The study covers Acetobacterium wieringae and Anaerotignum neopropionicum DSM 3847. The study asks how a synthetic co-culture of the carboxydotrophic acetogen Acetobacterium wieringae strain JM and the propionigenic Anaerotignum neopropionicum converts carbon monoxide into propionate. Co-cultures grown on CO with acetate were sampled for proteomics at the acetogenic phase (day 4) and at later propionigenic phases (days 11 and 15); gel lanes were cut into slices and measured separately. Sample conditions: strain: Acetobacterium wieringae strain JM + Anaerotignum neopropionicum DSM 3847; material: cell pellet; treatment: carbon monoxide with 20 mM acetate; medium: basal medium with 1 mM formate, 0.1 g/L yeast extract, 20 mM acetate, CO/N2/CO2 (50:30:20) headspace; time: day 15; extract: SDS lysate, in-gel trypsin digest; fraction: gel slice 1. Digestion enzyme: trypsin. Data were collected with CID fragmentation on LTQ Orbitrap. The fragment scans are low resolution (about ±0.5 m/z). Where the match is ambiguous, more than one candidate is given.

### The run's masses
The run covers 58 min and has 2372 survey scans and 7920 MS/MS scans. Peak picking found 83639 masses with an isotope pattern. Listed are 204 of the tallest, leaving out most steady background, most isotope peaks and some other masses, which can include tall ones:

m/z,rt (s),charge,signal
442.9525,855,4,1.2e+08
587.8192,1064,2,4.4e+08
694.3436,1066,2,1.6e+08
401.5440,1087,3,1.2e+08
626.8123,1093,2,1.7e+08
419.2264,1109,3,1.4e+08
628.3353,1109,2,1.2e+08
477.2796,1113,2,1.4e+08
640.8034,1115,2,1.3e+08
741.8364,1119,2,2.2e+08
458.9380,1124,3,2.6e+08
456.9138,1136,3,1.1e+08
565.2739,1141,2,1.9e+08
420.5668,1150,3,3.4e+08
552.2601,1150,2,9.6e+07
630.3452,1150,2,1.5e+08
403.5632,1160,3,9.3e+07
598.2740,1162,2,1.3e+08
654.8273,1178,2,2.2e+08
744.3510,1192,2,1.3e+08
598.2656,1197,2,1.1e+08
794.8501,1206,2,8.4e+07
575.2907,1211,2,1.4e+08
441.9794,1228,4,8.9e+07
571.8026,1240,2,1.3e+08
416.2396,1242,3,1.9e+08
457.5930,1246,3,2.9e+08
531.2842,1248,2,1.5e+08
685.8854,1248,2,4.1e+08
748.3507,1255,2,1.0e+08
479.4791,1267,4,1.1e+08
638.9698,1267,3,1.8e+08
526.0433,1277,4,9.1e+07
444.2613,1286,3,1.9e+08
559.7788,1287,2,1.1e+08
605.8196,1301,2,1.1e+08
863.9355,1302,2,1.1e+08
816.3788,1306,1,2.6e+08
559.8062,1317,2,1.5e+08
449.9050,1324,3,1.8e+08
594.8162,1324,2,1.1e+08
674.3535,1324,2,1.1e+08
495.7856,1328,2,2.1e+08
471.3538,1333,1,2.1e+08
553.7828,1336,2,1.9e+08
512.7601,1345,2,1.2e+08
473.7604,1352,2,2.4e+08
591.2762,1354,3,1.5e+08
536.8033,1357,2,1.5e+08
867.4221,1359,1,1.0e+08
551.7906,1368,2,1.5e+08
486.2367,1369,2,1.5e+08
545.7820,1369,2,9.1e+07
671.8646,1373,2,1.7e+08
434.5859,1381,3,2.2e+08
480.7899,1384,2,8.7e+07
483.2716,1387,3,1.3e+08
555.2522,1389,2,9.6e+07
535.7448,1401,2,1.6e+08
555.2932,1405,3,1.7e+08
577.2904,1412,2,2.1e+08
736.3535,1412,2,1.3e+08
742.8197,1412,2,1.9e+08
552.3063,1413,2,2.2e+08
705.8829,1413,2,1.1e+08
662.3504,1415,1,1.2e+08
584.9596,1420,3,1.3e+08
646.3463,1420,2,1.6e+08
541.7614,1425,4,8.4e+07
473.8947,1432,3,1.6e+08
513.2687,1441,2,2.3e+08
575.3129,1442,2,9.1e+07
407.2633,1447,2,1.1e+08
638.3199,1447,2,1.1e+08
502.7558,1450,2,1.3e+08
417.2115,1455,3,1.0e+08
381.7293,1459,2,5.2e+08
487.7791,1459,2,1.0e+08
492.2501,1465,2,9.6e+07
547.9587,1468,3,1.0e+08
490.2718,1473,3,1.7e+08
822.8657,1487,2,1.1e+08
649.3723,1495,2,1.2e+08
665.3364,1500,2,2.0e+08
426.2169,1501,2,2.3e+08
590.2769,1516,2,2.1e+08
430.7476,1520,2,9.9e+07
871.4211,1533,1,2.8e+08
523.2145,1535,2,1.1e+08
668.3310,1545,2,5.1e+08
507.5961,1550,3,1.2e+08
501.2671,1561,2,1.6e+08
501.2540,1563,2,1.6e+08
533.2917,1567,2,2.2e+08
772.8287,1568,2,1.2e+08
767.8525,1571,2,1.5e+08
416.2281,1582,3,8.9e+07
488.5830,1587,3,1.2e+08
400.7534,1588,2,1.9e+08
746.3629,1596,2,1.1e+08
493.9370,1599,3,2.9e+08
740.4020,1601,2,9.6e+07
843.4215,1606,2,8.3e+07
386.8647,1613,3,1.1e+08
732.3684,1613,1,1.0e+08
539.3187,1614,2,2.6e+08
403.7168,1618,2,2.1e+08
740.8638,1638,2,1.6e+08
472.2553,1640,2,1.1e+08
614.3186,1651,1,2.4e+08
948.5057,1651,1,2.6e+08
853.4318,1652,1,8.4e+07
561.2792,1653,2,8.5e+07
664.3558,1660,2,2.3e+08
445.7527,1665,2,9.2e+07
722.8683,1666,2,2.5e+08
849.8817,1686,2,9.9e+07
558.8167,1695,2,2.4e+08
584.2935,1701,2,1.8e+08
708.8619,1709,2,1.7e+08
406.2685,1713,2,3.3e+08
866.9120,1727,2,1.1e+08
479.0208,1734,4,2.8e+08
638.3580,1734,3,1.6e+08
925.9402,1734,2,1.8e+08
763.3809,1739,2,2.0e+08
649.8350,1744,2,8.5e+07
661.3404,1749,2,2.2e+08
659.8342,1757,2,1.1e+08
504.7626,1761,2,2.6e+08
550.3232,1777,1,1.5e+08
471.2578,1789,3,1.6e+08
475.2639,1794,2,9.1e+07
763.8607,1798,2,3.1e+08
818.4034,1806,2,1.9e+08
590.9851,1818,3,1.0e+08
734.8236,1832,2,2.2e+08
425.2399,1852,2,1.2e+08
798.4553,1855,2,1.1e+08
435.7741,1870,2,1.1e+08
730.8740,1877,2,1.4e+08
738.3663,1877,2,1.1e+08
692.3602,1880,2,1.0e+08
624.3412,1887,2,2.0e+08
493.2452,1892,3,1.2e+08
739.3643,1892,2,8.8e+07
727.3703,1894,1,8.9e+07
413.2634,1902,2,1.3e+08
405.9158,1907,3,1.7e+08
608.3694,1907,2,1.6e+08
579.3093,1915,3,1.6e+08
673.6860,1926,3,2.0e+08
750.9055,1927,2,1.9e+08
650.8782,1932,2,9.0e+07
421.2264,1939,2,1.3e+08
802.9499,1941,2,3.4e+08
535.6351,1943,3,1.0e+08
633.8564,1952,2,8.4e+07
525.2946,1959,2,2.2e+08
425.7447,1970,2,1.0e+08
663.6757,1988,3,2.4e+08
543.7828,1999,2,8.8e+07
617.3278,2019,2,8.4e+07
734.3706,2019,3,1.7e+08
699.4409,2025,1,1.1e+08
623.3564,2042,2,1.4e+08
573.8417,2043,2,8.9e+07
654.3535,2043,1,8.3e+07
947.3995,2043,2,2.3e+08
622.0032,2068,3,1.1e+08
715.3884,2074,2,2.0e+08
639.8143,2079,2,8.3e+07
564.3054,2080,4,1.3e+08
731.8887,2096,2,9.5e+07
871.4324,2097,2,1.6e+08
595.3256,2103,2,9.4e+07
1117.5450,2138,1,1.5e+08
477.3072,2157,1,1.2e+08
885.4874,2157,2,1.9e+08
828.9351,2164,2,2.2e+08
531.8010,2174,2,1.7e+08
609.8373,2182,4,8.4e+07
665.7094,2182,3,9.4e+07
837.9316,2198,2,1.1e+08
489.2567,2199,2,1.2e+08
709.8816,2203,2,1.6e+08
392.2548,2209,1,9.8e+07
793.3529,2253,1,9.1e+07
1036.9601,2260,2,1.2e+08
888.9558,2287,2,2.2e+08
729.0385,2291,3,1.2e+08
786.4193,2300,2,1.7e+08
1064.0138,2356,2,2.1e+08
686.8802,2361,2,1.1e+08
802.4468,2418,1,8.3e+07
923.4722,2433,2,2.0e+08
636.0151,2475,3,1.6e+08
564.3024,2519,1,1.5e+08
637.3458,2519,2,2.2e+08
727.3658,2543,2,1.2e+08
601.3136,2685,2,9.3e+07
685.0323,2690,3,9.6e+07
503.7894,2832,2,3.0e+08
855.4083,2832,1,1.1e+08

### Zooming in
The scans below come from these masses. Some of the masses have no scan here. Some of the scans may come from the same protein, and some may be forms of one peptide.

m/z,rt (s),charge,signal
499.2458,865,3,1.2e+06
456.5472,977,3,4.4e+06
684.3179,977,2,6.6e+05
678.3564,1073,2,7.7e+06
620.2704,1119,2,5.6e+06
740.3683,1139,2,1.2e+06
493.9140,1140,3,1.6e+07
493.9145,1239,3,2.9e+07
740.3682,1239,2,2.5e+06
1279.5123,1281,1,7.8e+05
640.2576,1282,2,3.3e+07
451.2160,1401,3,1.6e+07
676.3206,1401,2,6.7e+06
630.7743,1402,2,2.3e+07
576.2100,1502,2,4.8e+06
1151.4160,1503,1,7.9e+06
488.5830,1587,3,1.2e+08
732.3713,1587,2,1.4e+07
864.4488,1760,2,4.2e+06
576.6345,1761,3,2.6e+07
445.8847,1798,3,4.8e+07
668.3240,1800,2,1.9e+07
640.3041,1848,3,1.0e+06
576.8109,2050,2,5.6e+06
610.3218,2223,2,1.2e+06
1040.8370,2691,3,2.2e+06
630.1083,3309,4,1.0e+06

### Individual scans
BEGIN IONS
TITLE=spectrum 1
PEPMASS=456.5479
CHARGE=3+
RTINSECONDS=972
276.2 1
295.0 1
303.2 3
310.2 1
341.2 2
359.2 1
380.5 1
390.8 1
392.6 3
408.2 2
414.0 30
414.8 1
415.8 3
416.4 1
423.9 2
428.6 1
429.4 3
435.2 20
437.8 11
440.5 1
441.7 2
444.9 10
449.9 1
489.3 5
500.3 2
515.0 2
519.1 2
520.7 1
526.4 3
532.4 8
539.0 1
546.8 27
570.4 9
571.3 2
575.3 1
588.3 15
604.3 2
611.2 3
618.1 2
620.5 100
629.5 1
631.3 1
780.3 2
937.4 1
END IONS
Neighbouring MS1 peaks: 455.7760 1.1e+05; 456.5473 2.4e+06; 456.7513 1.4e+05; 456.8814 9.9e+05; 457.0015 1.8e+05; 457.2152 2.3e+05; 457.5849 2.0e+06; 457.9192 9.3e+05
Best candidate: GAM(ox)DM(ox)LEVADRK [99%]
Annotation: 620.5 = y10^2+, 414.0 = y10^3+, 546.8 = y9^2+, 588.3 = y5, 437.8 = y11^3+, 570.4 = y5-18, 303.2 = y2, 415.8 = y7^2+, 780.3 = b7, 571.3 = y5-18 iso1

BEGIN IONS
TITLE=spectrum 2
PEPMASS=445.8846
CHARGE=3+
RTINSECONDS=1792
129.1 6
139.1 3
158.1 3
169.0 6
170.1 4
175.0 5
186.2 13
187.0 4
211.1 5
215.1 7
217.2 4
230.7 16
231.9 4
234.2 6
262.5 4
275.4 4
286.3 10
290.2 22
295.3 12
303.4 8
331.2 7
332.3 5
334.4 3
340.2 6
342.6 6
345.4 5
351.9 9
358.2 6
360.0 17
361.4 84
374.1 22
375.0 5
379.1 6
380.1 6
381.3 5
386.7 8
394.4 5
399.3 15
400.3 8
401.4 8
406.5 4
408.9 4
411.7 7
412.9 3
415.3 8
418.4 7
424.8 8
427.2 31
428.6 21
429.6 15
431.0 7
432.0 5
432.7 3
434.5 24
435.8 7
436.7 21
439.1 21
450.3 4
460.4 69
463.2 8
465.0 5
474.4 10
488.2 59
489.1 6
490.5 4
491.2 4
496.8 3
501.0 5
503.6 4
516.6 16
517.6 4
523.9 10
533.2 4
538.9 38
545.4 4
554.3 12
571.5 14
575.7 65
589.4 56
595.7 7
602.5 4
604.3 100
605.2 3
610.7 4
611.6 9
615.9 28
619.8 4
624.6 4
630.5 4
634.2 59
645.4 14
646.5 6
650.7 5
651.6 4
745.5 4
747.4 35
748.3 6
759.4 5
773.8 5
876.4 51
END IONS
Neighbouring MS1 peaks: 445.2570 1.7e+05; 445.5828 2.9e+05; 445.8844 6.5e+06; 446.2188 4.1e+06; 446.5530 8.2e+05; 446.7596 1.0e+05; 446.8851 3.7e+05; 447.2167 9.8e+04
Best candidate: KGAMDMLEVADR [99%]
Annotation: 604.3 = y11^2+, 361.4 = y3, 460.4 = y4, 575.7 = y10^2+, 488.2 = b9^2+, 634.2 = b6, 589.4 = y5, 876.4 = b8, 747.4 = b7, 290.2 = y2, 374.1 = b7^2+, 439.1 = b8^2+, 230.7 = y4^2+, 186.2 = b2, 295.3 = y5^2+, 523.9 = b10^2+, 351.9 = y6^2+, 748.3 = b7 iso1

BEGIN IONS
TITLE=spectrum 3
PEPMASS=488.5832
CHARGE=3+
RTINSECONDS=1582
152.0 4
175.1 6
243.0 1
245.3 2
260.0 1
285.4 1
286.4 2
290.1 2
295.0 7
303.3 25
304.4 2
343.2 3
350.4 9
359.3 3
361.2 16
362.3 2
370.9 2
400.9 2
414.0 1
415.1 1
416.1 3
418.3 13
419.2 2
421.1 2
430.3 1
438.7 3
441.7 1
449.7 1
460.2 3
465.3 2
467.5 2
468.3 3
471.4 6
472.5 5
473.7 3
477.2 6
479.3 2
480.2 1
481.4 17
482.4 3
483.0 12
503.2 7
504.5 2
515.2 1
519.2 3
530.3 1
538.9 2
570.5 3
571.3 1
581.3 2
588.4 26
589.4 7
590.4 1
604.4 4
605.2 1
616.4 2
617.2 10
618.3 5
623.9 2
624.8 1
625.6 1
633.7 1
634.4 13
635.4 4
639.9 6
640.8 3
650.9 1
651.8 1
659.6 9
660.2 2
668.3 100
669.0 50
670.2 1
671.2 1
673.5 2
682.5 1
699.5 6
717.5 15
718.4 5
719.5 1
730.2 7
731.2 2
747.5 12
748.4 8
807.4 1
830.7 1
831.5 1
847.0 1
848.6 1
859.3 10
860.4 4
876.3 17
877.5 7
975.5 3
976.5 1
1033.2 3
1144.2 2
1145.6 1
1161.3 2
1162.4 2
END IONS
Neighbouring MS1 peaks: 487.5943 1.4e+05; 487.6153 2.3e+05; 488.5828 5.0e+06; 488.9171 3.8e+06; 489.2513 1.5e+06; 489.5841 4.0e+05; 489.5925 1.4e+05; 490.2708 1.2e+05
Compared with scan 2, this peptide measures about 128.10 Da heavier. The peaks in common include that scan's b6, b7, b8 and b8^2+. Shifted by that mass, divided by the ion's charge: that scan's y2 to 418.3 (y3 here), y4 to 588.4 (y5 here), y4^2+ to 295.0 (y5^2+ here), y5 to 717.5 (y6 here), y5^2+ to 359.3 (y6^2+ here).
Best candidate: KGAMDMLEVADRK [99%]
Annotation: 668.3 = y12^2+, 588.4 = y5, 303.3 = y2, 876.3 = b8, 481.4 = y8^2+, 717.5 = y6, 634.4 = b6, 418.3 = y3, 747.5 = b7, 483.0 = parent-18^3+, 617.2 = b6-17, 859.3 = b8-17, 350.4 = y6-18^2+, 659.6 = b12^2+ or y12-18^2+, 589.4 = y5 iso1, 295.0 = y5^2+, 877.5 = b8 iso1, 503.2 = b5, 471.4 = y4-18, 639.9 = y11^2+, 718.4 = y6 iso1, 618.3 = b6-17 iso1, 604.4 = y10^2+, 860.4 = b8-17 iso1, 635.4 = b6 iso1, 570.5 = y5-18, 975.5 = b9, 359.3 = y6^2+, 438.7 = b8^2+, 419.2 = y3 iso1, 245.3 = y4^2+, 976.5 = b9 iso1, 571.3 = y5-18 iso1

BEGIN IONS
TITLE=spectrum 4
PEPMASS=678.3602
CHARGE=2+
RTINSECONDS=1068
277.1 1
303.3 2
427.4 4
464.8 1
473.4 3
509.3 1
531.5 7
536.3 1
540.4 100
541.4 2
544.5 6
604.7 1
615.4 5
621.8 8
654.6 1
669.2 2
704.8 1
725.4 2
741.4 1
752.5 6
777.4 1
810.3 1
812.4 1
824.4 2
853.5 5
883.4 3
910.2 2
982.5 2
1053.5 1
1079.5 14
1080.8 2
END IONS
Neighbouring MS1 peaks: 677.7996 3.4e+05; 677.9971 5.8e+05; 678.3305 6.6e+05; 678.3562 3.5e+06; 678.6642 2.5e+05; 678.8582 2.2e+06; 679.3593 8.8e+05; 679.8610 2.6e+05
Best candidate: IYPETHAAGIGAR [99%]
Annotation: 540.4 = y11^2+, 1079.5 = y11, 621.8 = y12^2+, 531.5 = y11-18^2+, 544.5 = y6, 752.5 = y8, 853.5 = y9, 615.4 = y7, 427.4 = y9^2+, 473.4 = y5, 883.4 = b8, 303.3 = y3, 741.4 = b6, 812.4 = b7

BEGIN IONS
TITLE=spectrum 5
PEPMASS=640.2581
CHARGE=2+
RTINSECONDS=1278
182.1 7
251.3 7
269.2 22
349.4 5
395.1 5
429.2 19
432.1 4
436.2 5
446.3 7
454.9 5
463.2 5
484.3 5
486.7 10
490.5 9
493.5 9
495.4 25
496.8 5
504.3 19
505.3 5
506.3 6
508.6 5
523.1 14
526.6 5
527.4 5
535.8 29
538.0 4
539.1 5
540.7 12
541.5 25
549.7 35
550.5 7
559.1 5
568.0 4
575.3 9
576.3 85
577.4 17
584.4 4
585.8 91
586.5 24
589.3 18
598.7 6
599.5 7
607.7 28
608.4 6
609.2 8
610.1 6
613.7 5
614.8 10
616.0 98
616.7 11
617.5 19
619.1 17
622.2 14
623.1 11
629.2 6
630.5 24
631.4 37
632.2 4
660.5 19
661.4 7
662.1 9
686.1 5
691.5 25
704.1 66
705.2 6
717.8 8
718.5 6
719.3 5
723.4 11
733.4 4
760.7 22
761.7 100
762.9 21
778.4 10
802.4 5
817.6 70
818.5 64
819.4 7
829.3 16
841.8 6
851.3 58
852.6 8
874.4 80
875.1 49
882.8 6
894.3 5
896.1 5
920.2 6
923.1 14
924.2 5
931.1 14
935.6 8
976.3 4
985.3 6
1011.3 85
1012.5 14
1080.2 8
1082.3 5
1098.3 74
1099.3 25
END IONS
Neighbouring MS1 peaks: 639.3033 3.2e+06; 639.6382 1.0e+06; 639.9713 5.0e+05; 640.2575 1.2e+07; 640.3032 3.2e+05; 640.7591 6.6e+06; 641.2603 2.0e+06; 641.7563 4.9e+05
Best candidate: KGYNIDC(cam)C(cam)SY [99%]
Annotation: 1011.3 = b8, 576.3 = b5, 1098.3 = b9, 704.1 = y5, 851.3 = b7, 631.4 = parent-18^2+, 549.7 = b9^2+, 691.5 = b6, 1099.3 = b9 iso1, 269.2 = y2, 429.2 = y3, 589.3 = y4, 577.4 = b5 iso1, 931.1 = y7, 446.3 = b4-17, 182.1 = y1, 705.2 = y5 iso1, 686.1 = y5-18, 463.2 = b4

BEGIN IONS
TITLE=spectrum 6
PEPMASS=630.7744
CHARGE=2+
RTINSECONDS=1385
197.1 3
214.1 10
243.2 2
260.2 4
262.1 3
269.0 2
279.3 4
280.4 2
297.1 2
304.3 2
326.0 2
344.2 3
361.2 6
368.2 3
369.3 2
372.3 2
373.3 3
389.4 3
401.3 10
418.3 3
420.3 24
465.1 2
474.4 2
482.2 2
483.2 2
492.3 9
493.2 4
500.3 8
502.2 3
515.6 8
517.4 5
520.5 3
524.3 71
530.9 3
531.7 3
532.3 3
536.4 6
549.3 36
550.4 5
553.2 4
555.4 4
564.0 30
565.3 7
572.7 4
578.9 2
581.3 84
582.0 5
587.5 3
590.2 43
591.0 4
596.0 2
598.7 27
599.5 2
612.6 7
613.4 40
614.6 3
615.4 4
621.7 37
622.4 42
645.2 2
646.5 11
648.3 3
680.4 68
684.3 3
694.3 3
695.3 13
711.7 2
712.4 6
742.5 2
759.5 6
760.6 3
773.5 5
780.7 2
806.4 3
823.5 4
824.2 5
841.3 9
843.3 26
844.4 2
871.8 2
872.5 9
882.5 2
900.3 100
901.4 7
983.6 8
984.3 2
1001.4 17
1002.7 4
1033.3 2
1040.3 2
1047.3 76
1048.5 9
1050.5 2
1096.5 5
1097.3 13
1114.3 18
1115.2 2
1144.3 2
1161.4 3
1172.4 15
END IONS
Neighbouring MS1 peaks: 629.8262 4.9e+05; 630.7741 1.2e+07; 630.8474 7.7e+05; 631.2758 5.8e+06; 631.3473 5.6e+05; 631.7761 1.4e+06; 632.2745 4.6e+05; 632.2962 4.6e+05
Best candidate: VNM(ox)GYMEC(cam)LK [99%]
Annotation: 900.3 = y7, 581.3 = b5, 1047.3 = y8, 524.3 = y8^2+, 680.4 = y5, 621.7 = parent-18^2+, 549.3 = y4, 843.3 = y6, 420.3 = y3, 1114.3 = b9, 1001.4 = b8, 695.3 = b6-17, 214.1 = b2, 401.3 = b4-17, 841.3 = b7, 1048.5 = y8 iso1, 901.4 = y7 iso1, 361.2 = b3, 1096.5 = b9-18, 824.2 = b7-17, 550.4 = y4 iso1, 260.2 = y2, 532.3 = y4-17, 694.3 = b6-18, 197.1 = b2-17, 1161.4 = y9, 344.2 = b3-17, 418.3 = b4, 844.4 = y6 iso1, 984.3 = b8-17, 1115.2 = b9 iso1

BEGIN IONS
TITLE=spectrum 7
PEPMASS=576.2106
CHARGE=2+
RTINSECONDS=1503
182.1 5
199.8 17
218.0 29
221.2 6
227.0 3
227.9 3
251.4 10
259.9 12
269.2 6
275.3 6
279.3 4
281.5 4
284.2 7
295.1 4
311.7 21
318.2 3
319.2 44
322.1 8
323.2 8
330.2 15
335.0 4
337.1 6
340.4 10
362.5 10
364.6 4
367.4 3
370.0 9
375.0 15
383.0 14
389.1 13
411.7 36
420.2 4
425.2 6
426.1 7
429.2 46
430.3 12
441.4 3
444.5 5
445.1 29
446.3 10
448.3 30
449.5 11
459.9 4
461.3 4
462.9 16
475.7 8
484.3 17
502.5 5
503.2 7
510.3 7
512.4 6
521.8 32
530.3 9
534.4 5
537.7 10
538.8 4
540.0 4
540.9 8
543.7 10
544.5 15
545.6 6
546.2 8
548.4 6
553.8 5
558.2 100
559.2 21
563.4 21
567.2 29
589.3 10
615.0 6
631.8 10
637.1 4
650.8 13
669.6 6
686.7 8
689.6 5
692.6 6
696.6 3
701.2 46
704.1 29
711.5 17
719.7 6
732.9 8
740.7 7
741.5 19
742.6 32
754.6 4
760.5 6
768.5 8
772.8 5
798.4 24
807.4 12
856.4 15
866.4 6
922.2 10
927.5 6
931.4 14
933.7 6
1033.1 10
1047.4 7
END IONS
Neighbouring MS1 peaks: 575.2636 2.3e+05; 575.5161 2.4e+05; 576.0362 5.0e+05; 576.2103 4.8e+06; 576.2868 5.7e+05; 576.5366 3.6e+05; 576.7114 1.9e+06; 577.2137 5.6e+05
Compared with scan 5, the neutral mass is about 128.10 Da lighter. The peaks in common include that scan's y1, y2, y3, y4, y5 and y7. Shifted by that mass: that scan's b5 to 448.3 (b4 here), b6 to 563.4 (b5 here).
Best candidate: GYNIDC(cam)C(cam)SY [90%]
Annotation: 429.2 = y3, 448.3 = b4, 567.2 = parent-18^2+, 704.1 = y5, 563.4 = b5, 931.4 = y7, 430.3 = y3 iso1, 589.3 = y4, 546.2 = b5-17, 866.4 = b7-17, 221.2 = b2, 269.2 = y2, 182.1 = y1, 318.2 = b3-17

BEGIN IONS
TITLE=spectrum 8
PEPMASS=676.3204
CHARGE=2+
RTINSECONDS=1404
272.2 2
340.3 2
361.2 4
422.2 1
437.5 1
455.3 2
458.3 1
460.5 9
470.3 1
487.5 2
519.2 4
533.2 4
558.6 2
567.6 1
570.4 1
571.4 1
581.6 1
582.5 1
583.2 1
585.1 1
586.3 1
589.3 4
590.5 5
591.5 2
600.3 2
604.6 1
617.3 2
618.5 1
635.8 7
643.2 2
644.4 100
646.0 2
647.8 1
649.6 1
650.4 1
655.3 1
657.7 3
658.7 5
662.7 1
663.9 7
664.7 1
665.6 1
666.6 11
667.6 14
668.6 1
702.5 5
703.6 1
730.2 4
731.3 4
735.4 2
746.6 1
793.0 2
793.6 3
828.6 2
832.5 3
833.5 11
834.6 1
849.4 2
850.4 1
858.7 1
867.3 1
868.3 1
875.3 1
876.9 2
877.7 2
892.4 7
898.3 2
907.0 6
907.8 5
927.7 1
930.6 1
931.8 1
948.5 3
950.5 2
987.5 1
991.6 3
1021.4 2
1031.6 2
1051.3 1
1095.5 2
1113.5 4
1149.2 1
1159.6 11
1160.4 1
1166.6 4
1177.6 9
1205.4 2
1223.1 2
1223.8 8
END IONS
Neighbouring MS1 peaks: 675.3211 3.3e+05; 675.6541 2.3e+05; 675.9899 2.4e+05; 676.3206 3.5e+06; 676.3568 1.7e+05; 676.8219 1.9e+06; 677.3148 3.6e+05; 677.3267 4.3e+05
Relative to scan 2, the neutral mass is about 15.99 Da heavier. The peaks in common include that scan's y3, y4 and y5. Moved by the same mass: that scan's b8 to 892.4.
Best candidate: KGAM(ox)DMLEVADR [95%]
Annotation: 667.6 = parent-18^2+, 833.5 = y7, 1159.6 = b11-18, 460.5 = y4, 1177.6 = b11, 1223.8 = y11, 892.4 = b8, 702.5 = y6, 1166.6 = y10, 361.2 = y3, 589.3 = y5, 519.2 = b5, 948.5 = y8, 991.6 = b9, 1095.5 = y9, 735.4 = a7, 834.6 = y7 iso1, 703.6 = y6 iso1

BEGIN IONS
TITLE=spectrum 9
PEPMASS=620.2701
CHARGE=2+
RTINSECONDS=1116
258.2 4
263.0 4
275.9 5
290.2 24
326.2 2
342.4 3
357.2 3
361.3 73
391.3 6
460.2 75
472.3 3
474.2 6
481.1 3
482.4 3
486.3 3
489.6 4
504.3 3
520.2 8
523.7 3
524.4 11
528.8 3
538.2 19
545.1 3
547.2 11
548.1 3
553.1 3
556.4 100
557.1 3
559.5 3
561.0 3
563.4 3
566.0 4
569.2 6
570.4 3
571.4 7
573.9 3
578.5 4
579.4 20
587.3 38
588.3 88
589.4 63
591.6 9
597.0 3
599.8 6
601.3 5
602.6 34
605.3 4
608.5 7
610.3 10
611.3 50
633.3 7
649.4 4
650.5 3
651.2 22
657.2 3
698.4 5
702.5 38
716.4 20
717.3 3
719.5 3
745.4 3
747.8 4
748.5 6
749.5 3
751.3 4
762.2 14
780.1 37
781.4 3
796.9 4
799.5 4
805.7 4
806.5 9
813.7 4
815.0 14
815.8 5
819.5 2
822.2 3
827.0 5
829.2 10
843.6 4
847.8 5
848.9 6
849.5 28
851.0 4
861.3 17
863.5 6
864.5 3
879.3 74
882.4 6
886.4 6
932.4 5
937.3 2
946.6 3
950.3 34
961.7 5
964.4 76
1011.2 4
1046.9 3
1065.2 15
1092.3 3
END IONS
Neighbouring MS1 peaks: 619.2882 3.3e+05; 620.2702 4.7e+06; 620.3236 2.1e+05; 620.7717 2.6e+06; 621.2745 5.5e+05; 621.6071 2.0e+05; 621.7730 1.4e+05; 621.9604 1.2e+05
Relative to scan 8, the neutral mass is about 112.10 Da lighter. The peaks in common include that scan's y3, y4 and y6. Moved by the same mass: that scan's b8 to 780.1 (b7 here), b9 to 879.3 (b8 here), b11 to 1065.2 (b10 here).
Best candidate: GAM(ox)DM(ox)LEVADR [99%]
Annotation: 556.4 = y9^2+, 964.4 = y8, 460.2 = y4, 879.3 = b8, 361.3 = y3, 611.3 = parent-18^2+, 702.5 = y6, 780.1 = b7, 950.3 = b9, 849.5 = y7, 290.2 = y2, 651.2 = b6, 538.2 = b5, 861.3 = b8-18, 1065.2 = b10, 762.2 = b7-18, 591.6 = y10^2+, 520.2 = b5-18, 633.3 = b6-18, 391.3 = b4, 932.4 = b9-18, 258.2 = b3-18

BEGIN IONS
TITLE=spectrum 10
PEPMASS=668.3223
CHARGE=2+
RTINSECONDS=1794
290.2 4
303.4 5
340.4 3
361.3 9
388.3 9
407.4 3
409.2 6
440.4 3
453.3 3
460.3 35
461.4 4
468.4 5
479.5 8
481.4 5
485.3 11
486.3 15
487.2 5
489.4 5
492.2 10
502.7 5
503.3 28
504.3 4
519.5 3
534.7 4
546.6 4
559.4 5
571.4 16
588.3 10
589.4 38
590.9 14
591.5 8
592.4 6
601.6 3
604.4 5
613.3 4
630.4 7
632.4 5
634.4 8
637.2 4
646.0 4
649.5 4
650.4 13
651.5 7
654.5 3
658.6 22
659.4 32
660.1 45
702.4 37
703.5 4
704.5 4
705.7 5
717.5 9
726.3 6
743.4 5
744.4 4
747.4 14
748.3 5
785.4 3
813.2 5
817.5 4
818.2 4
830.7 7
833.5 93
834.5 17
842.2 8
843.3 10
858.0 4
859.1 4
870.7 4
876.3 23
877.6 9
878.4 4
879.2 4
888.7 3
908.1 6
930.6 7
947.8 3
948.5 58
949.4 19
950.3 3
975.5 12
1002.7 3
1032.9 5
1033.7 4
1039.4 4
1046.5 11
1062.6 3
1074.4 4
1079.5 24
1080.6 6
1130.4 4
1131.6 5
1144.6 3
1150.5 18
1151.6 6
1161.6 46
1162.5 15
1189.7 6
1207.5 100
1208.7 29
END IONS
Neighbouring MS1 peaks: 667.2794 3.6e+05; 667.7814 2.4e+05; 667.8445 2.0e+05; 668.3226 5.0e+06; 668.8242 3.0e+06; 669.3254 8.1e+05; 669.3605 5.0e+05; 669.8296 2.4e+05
Same neutral mass as scan 2, in a different charge state and at about the same time. Shared peaks include scan 2's b6, b7, b8, y2, y3, y4 and y5.
Best candidate: KGAMDMLEVADR [99%]
Annotation: 1207.5 = y11, 833.5 = y7, 948.5 = y8, 1161.6 = b11, 589.4 = y5, 702.4 = y6, 460.3 = y4, 659.4 = parent-18^2+, 1208.7 = y11 iso1, 503.3 = b5, 1079.5 = y9, 876.3 = b8, 949.4 = y8 iso1, 1150.5 = y10, 834.5 = y7 iso1, 571.4 = y5-18, 1162.5 = b11 iso1, 486.3 = b5-17, 747.4 = b7, 975.5 = b9, 1046.5 = b10, 485.3 = b5-18, 361.3 = y3, 388.3 = b4, 634.4 = b6, 1080.6 = y9 iso1, 1151.6 = y10 iso1, 487.2 = b5-17 iso1, 748.3 = b7 iso1, 461.4 = y4 iso1, 290.2 = y2, 703.5 = y6 iso1, 504.3 = b5 iso1, 1144.6 = b11-17

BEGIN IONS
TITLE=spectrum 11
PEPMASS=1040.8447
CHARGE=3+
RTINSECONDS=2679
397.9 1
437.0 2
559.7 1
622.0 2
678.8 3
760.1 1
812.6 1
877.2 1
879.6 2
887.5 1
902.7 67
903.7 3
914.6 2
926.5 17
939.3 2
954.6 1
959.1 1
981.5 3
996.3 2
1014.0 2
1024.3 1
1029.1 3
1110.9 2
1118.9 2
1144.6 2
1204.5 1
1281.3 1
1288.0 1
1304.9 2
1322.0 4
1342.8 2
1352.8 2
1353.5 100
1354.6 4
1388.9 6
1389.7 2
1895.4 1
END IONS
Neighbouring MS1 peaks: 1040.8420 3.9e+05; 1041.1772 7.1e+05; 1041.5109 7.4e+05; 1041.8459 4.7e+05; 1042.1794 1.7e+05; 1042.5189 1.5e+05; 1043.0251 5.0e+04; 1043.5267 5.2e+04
Best candidate: no confident match

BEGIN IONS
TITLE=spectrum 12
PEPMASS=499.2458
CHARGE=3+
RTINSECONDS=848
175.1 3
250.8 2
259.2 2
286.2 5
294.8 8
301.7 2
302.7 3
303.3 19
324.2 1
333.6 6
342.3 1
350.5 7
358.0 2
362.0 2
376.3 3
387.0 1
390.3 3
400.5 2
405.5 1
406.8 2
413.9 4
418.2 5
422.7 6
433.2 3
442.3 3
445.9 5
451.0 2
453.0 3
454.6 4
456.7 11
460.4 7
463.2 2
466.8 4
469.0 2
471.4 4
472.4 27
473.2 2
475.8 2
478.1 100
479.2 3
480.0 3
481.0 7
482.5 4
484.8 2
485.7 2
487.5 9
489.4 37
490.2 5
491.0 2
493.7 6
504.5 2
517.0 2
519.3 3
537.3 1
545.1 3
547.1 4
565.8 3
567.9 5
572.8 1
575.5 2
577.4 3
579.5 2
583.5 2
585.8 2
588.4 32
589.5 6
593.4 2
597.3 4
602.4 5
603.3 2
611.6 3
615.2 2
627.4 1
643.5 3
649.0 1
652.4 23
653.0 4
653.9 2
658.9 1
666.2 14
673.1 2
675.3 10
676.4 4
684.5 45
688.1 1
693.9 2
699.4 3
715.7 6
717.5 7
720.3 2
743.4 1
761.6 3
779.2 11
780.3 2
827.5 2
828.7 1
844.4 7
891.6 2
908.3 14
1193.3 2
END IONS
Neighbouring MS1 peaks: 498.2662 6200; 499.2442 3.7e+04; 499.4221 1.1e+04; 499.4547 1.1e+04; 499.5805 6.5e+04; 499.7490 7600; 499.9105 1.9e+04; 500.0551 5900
Against scan 3, this peptide measures about 31.99 Da heavier. The peaks in common include that scan's y2, y3, y5 and y6. Moved by the same mass, divided by the ion's charge: scan 3's b6 to 666.2, b7 to 779.2, b8 to 908.3, y12^2+ to 684.5.
Best candidate: KGAM(ox)DM(ox)LEVADRK [99%]
Annotation: 684.5 = y12^2+, 489.4 = y4 or y8^2+, 588.4 = y5, 472.4 = y4-17, 303.3 = y2, 908.3 = b8, 666.2 = b6, 779.2 = b7, 456.7 = y12^3+, 675.3 = b12^2+ or y12-18^2+, 717.5 = y6, 589.5 = y5 iso1, 418.2 = y3, 471.4 = y4-18, 547.1 = y9^2+, 597.3 = b11^2+, 519.3 = b5, 390.3 = b7^2+, 504.5 = b9^2+, 780.3 = b7 iso1, 473.2 = y4-17 iso1

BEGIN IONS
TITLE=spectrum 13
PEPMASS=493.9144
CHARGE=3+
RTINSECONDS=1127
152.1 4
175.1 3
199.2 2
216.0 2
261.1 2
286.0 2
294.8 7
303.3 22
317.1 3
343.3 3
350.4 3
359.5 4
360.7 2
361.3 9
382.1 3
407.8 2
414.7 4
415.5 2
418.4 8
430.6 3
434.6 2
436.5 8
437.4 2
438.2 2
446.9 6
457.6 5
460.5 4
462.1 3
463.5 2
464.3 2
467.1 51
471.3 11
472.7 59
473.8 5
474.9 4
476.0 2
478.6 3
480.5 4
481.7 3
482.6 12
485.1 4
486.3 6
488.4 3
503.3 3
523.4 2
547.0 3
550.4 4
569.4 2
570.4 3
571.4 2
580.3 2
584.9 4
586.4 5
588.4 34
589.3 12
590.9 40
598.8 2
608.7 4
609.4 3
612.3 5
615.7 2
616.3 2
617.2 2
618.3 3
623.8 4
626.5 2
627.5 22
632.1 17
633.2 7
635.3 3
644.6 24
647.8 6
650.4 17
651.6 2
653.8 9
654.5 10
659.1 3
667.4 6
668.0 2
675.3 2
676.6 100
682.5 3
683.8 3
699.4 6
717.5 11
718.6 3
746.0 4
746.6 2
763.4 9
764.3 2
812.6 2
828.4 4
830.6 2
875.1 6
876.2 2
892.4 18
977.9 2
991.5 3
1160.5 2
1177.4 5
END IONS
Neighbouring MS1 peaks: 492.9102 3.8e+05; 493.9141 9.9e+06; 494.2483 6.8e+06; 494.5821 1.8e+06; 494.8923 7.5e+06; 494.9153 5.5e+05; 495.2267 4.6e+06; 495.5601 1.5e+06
Relative to scan 12, this peptide measures about 15.99 Da lighter. Recurring here: that scan's y2, y3, y5, y6 and y9^2+. Moved by the same mass, divided by the ion's charge: scan 12's b5 to 503.3, b6 to 650.4, b7 to 763.4, b8 to 892.4, y12^2+ to 676.6.
Best candidate: KGAMDM(ox)LEVADRK [95%]; alternatively KGAM(ox)DMLEVADRK [5%]
Localization is not certain.
Annotation (top candidate): 676.6 = y12^2+, 588.4 = y5, 303.3 = y2, 892.4 = b8, 650.4 = b6, 717.5 = y6, 471.3 = y4-18, 763.4 = b7, 418.4 = y3, 446.9 = b8^2+, 486.3 = b5-17, 612.3 = y10^2+, 547.0 = y9^2+, 503.3 = b5, 991.5 = b9, 718.6 = y6 iso1, 764.3 = b7 iso1, 830.6 = y7

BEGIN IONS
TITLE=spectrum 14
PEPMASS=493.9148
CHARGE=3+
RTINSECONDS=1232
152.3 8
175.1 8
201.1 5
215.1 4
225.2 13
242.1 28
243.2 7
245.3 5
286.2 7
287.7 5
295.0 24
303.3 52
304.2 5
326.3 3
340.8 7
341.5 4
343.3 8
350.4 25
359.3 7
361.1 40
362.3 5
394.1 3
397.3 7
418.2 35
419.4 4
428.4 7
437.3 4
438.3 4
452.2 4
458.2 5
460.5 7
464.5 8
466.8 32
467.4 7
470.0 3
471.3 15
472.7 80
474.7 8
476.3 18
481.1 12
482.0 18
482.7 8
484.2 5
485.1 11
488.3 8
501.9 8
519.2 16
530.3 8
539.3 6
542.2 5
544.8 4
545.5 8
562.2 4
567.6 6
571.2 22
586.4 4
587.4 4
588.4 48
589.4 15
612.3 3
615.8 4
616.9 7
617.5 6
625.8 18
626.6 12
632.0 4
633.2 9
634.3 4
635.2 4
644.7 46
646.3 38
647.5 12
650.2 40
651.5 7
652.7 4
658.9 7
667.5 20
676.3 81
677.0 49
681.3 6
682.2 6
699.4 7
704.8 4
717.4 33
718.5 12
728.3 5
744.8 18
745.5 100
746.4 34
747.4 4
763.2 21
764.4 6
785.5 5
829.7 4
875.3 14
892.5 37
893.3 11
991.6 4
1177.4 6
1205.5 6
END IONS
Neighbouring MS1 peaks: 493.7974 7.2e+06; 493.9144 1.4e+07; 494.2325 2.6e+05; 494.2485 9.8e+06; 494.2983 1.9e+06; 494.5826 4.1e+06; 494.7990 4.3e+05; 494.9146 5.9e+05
Same precursor as scan 13, but 2 min later. A modification may sit on another residue here, which would move the fragments between the two sites. The peaks in common include scan 13's b7, b8, b9, y2, y3, y5, y6 and y12^2+.
Best candidate: KGAM(ox)DMLEVADRK [98%]
Annotation: 676.3 = y12^2+, 303.3 = y2, 588.4 = y5, 650.2 = b6, 892.5 = b8, 418.2 = y3, 717.4 = y6, 350.4 = y6-18^2+, 295.0 = y5^2+, 763.2 = b7, 667.5 = b12^2+ or y12-18^2+, 519.2 = b5, 471.3 = y4-18, 718.5 = y6 iso1, 481.1 = y8^2+, 893.3 = b8 iso1, 488.3 = parent-18^3+, 359.3 = y6^2+, 1177.4 = b11, 764.4 = b7 iso1, 991.6 = b9

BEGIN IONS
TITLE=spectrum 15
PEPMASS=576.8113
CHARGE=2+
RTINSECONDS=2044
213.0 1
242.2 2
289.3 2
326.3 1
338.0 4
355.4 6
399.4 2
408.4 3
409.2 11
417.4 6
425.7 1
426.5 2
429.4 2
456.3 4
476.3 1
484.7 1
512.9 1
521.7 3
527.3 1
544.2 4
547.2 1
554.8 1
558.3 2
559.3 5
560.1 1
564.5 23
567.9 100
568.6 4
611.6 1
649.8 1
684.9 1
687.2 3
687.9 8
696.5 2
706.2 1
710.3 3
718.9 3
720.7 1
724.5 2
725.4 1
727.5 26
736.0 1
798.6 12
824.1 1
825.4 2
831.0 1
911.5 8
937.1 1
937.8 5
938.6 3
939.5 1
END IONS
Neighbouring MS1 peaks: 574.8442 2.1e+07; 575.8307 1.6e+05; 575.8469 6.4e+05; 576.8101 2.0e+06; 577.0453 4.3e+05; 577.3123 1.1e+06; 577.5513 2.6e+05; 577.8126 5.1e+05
Best candidate: QLLAYFQNR [99%]
Annotation: 567.9 = parent-18^2+, 727.5 = y5, 564.5 = y4, 798.6 = y6, 911.5 = y7, 417.4 = y3, 355.4 = b3, 456.3 = y7^2+, 408.4 = b4-18, 399.4 = y3-18

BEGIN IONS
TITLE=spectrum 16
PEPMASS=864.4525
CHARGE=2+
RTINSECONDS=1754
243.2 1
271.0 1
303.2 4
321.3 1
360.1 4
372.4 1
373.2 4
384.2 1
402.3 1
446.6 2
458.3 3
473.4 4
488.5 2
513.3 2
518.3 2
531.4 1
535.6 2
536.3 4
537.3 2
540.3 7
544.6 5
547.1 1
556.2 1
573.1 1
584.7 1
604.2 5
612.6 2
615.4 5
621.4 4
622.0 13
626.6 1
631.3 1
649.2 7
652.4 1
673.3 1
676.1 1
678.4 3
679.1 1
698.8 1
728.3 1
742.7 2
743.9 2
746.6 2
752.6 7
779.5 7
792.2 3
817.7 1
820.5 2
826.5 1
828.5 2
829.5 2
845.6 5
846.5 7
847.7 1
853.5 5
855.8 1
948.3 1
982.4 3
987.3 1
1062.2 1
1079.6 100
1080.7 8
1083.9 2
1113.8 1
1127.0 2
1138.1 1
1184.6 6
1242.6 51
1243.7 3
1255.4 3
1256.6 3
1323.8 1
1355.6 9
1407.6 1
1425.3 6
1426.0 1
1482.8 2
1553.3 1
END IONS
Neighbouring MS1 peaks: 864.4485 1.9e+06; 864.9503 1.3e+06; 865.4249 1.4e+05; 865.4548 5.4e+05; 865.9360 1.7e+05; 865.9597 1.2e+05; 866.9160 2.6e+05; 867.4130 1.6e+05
Compared with scan 4, this peptide measures about 372.18 Da heavier. Shared peaks include that scan's y5, y6, y7, y8, y9, y11, y11^2+ and y12^2+. Moved by the same mass: scan 4's b7 to 1184.6 (b11 here).
Best candidate: GIAMIYPETHAAGIGAR [99%]
Annotation: 1079.6 = y11, 1242.6 = y12, 622.0 = y12^2+, 1355.6 = y13, 1080.7 = y11 iso1, 779.5 = y15^2+, 649.2 = b6, 752.6 = y8, 540.3 = y11^2+, 1184.6 = b11, 853.5 = y9, 615.4 = y7, 544.6 = y6, 373.2 = b4, 303.2 = y3, 473.4 = y5, 621.4 = a6, 1243.7 = y12 iso1, 458.3 = a5, 982.4 = y10, 678.4 = y13^2+, 743.9 = y14^2+

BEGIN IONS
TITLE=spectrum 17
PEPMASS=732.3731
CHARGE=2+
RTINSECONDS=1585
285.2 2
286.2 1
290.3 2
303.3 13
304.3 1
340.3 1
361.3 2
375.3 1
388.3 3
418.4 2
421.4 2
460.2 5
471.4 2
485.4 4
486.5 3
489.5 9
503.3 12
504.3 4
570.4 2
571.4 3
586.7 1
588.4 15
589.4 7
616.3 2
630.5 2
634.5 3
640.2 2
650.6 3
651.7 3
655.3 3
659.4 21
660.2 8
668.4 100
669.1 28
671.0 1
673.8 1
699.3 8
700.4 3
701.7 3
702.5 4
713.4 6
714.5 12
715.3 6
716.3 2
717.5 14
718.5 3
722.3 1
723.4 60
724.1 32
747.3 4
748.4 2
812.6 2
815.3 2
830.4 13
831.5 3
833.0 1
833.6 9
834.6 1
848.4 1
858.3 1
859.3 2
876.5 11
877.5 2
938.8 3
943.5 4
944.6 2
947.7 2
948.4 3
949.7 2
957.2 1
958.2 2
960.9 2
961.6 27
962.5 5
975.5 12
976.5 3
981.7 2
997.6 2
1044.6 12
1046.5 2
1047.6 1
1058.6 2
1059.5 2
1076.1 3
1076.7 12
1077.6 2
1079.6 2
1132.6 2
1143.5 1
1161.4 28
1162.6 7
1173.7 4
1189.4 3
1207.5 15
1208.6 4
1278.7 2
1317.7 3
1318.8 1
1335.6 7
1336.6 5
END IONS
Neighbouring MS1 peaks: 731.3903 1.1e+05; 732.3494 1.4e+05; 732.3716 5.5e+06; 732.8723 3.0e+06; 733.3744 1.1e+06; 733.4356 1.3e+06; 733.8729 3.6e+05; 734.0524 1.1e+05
The same neutral mass as scan 3, in a different charge state and at about the same time. Recurring here: that scan's b7, b8, b9, y2, y3, y5, y6 and y12^2+.
Best candidate: KGAMDMLEVADRK [99%]
Annotation: 668.4 = y12^2+, 723.4 = parent-18^2+, 1161.4 = b11, 961.6 = y8, 659.4 = b12^2+ or y12-18^2+, 588.4 = y5, 1207.5 = y10, 717.5 = y6, 303.3 = y2, 830.4 = y7, 503.3 = b5, 975.5 = b9, 1076.7 = y9, 876.5 = b8, 489.5 = y4, 699.3 = y6-18, 589.4 = y5 iso1, 1335.6 = y12, 962.5 = y8 iso1, 1336.6 = y12 iso1, 1208.6 = y10 iso1, 485.4 = b5-18, 504.3 = b5 iso1, 747.3 = b7, 943.5 = y8-18, 976.5 = b9 iso1, 831.5 = y7 iso1, 718.5 = y6 iso1, 571.4 = y5-17, 388.3 = b4, 1077.6 = y9 iso1, 1046.5 = b10, 877.5 = b8 iso1, 1058.6 = y9-18, 285.2 = y2-18, 418.4 = y3, 471.4 = y4-18, 748.4 = b7 iso1, 1047.6 = b10 iso1

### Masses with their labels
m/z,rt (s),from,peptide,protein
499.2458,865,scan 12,KGAM(ox)DM(ox)LEVADRK,fldB
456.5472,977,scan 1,GAM(ox)DM(ox)LEVADRK,fldB
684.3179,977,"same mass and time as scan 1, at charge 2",GAM(ox)DM(ox)LEVADRK,fldB
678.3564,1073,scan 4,IYPETHAAGIGAR,fldB
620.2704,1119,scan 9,GAM(ox)DM(ox)LEVADR,fldB
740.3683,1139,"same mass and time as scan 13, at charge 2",KGAMDM(ox)LEVADRK (site uncertain),fldB
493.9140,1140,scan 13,KGAMDM(ox)LEVADRK (site uncertain),fldB
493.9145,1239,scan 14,KGAM(ox)DMLEVADRK,fldB
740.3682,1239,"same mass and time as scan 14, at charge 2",KGAM(ox)DMLEVADRK,fldB
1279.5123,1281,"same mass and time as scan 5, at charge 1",KGYNIDC(cam)C(cam)SY,fldB
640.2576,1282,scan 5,KGYNIDC(cam)C(cam)SY,fldB
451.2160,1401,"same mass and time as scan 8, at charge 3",KGAM(ox)DMLEVADR,fldB
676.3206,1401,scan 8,KGAM(ox)DMLEVADR,fldB
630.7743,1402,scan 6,VNM(ox)GYMEC(cam)LK,fldB
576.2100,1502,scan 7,GYNIDC(cam)C(cam)SY,fldB
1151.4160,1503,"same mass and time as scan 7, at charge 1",GYNIDC(cam)C(cam)SY,fldB
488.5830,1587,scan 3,KGAMDMLEVADRK,fldB
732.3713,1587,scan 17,KGAMDMLEVADRK,fldB
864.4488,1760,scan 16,GIAMIYPETHAAGIGAR,fldB
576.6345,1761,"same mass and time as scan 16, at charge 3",GIAMIYPETHAAGIGAR,fldB
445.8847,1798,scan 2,KGAMDMLEVADR,fldB
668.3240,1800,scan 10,KGAMDMLEVADR,fldB
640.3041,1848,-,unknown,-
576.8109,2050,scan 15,QLLAYFQNR,fldB
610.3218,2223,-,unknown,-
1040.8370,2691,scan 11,unknown,-
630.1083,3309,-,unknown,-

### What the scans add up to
- Scans 1, 2, 3, 4, 5, 6, 7, 8, 9, 10, 12, 13, 14, 15, 16 and 17: 10 peptides of R-phenyllactate dehydratase subunit alpha (fldB, A0A136WE19, Anaerotignum neopropionicum). These scans cover residues 11-19, 50-88 and 91-100 of its 422 residues.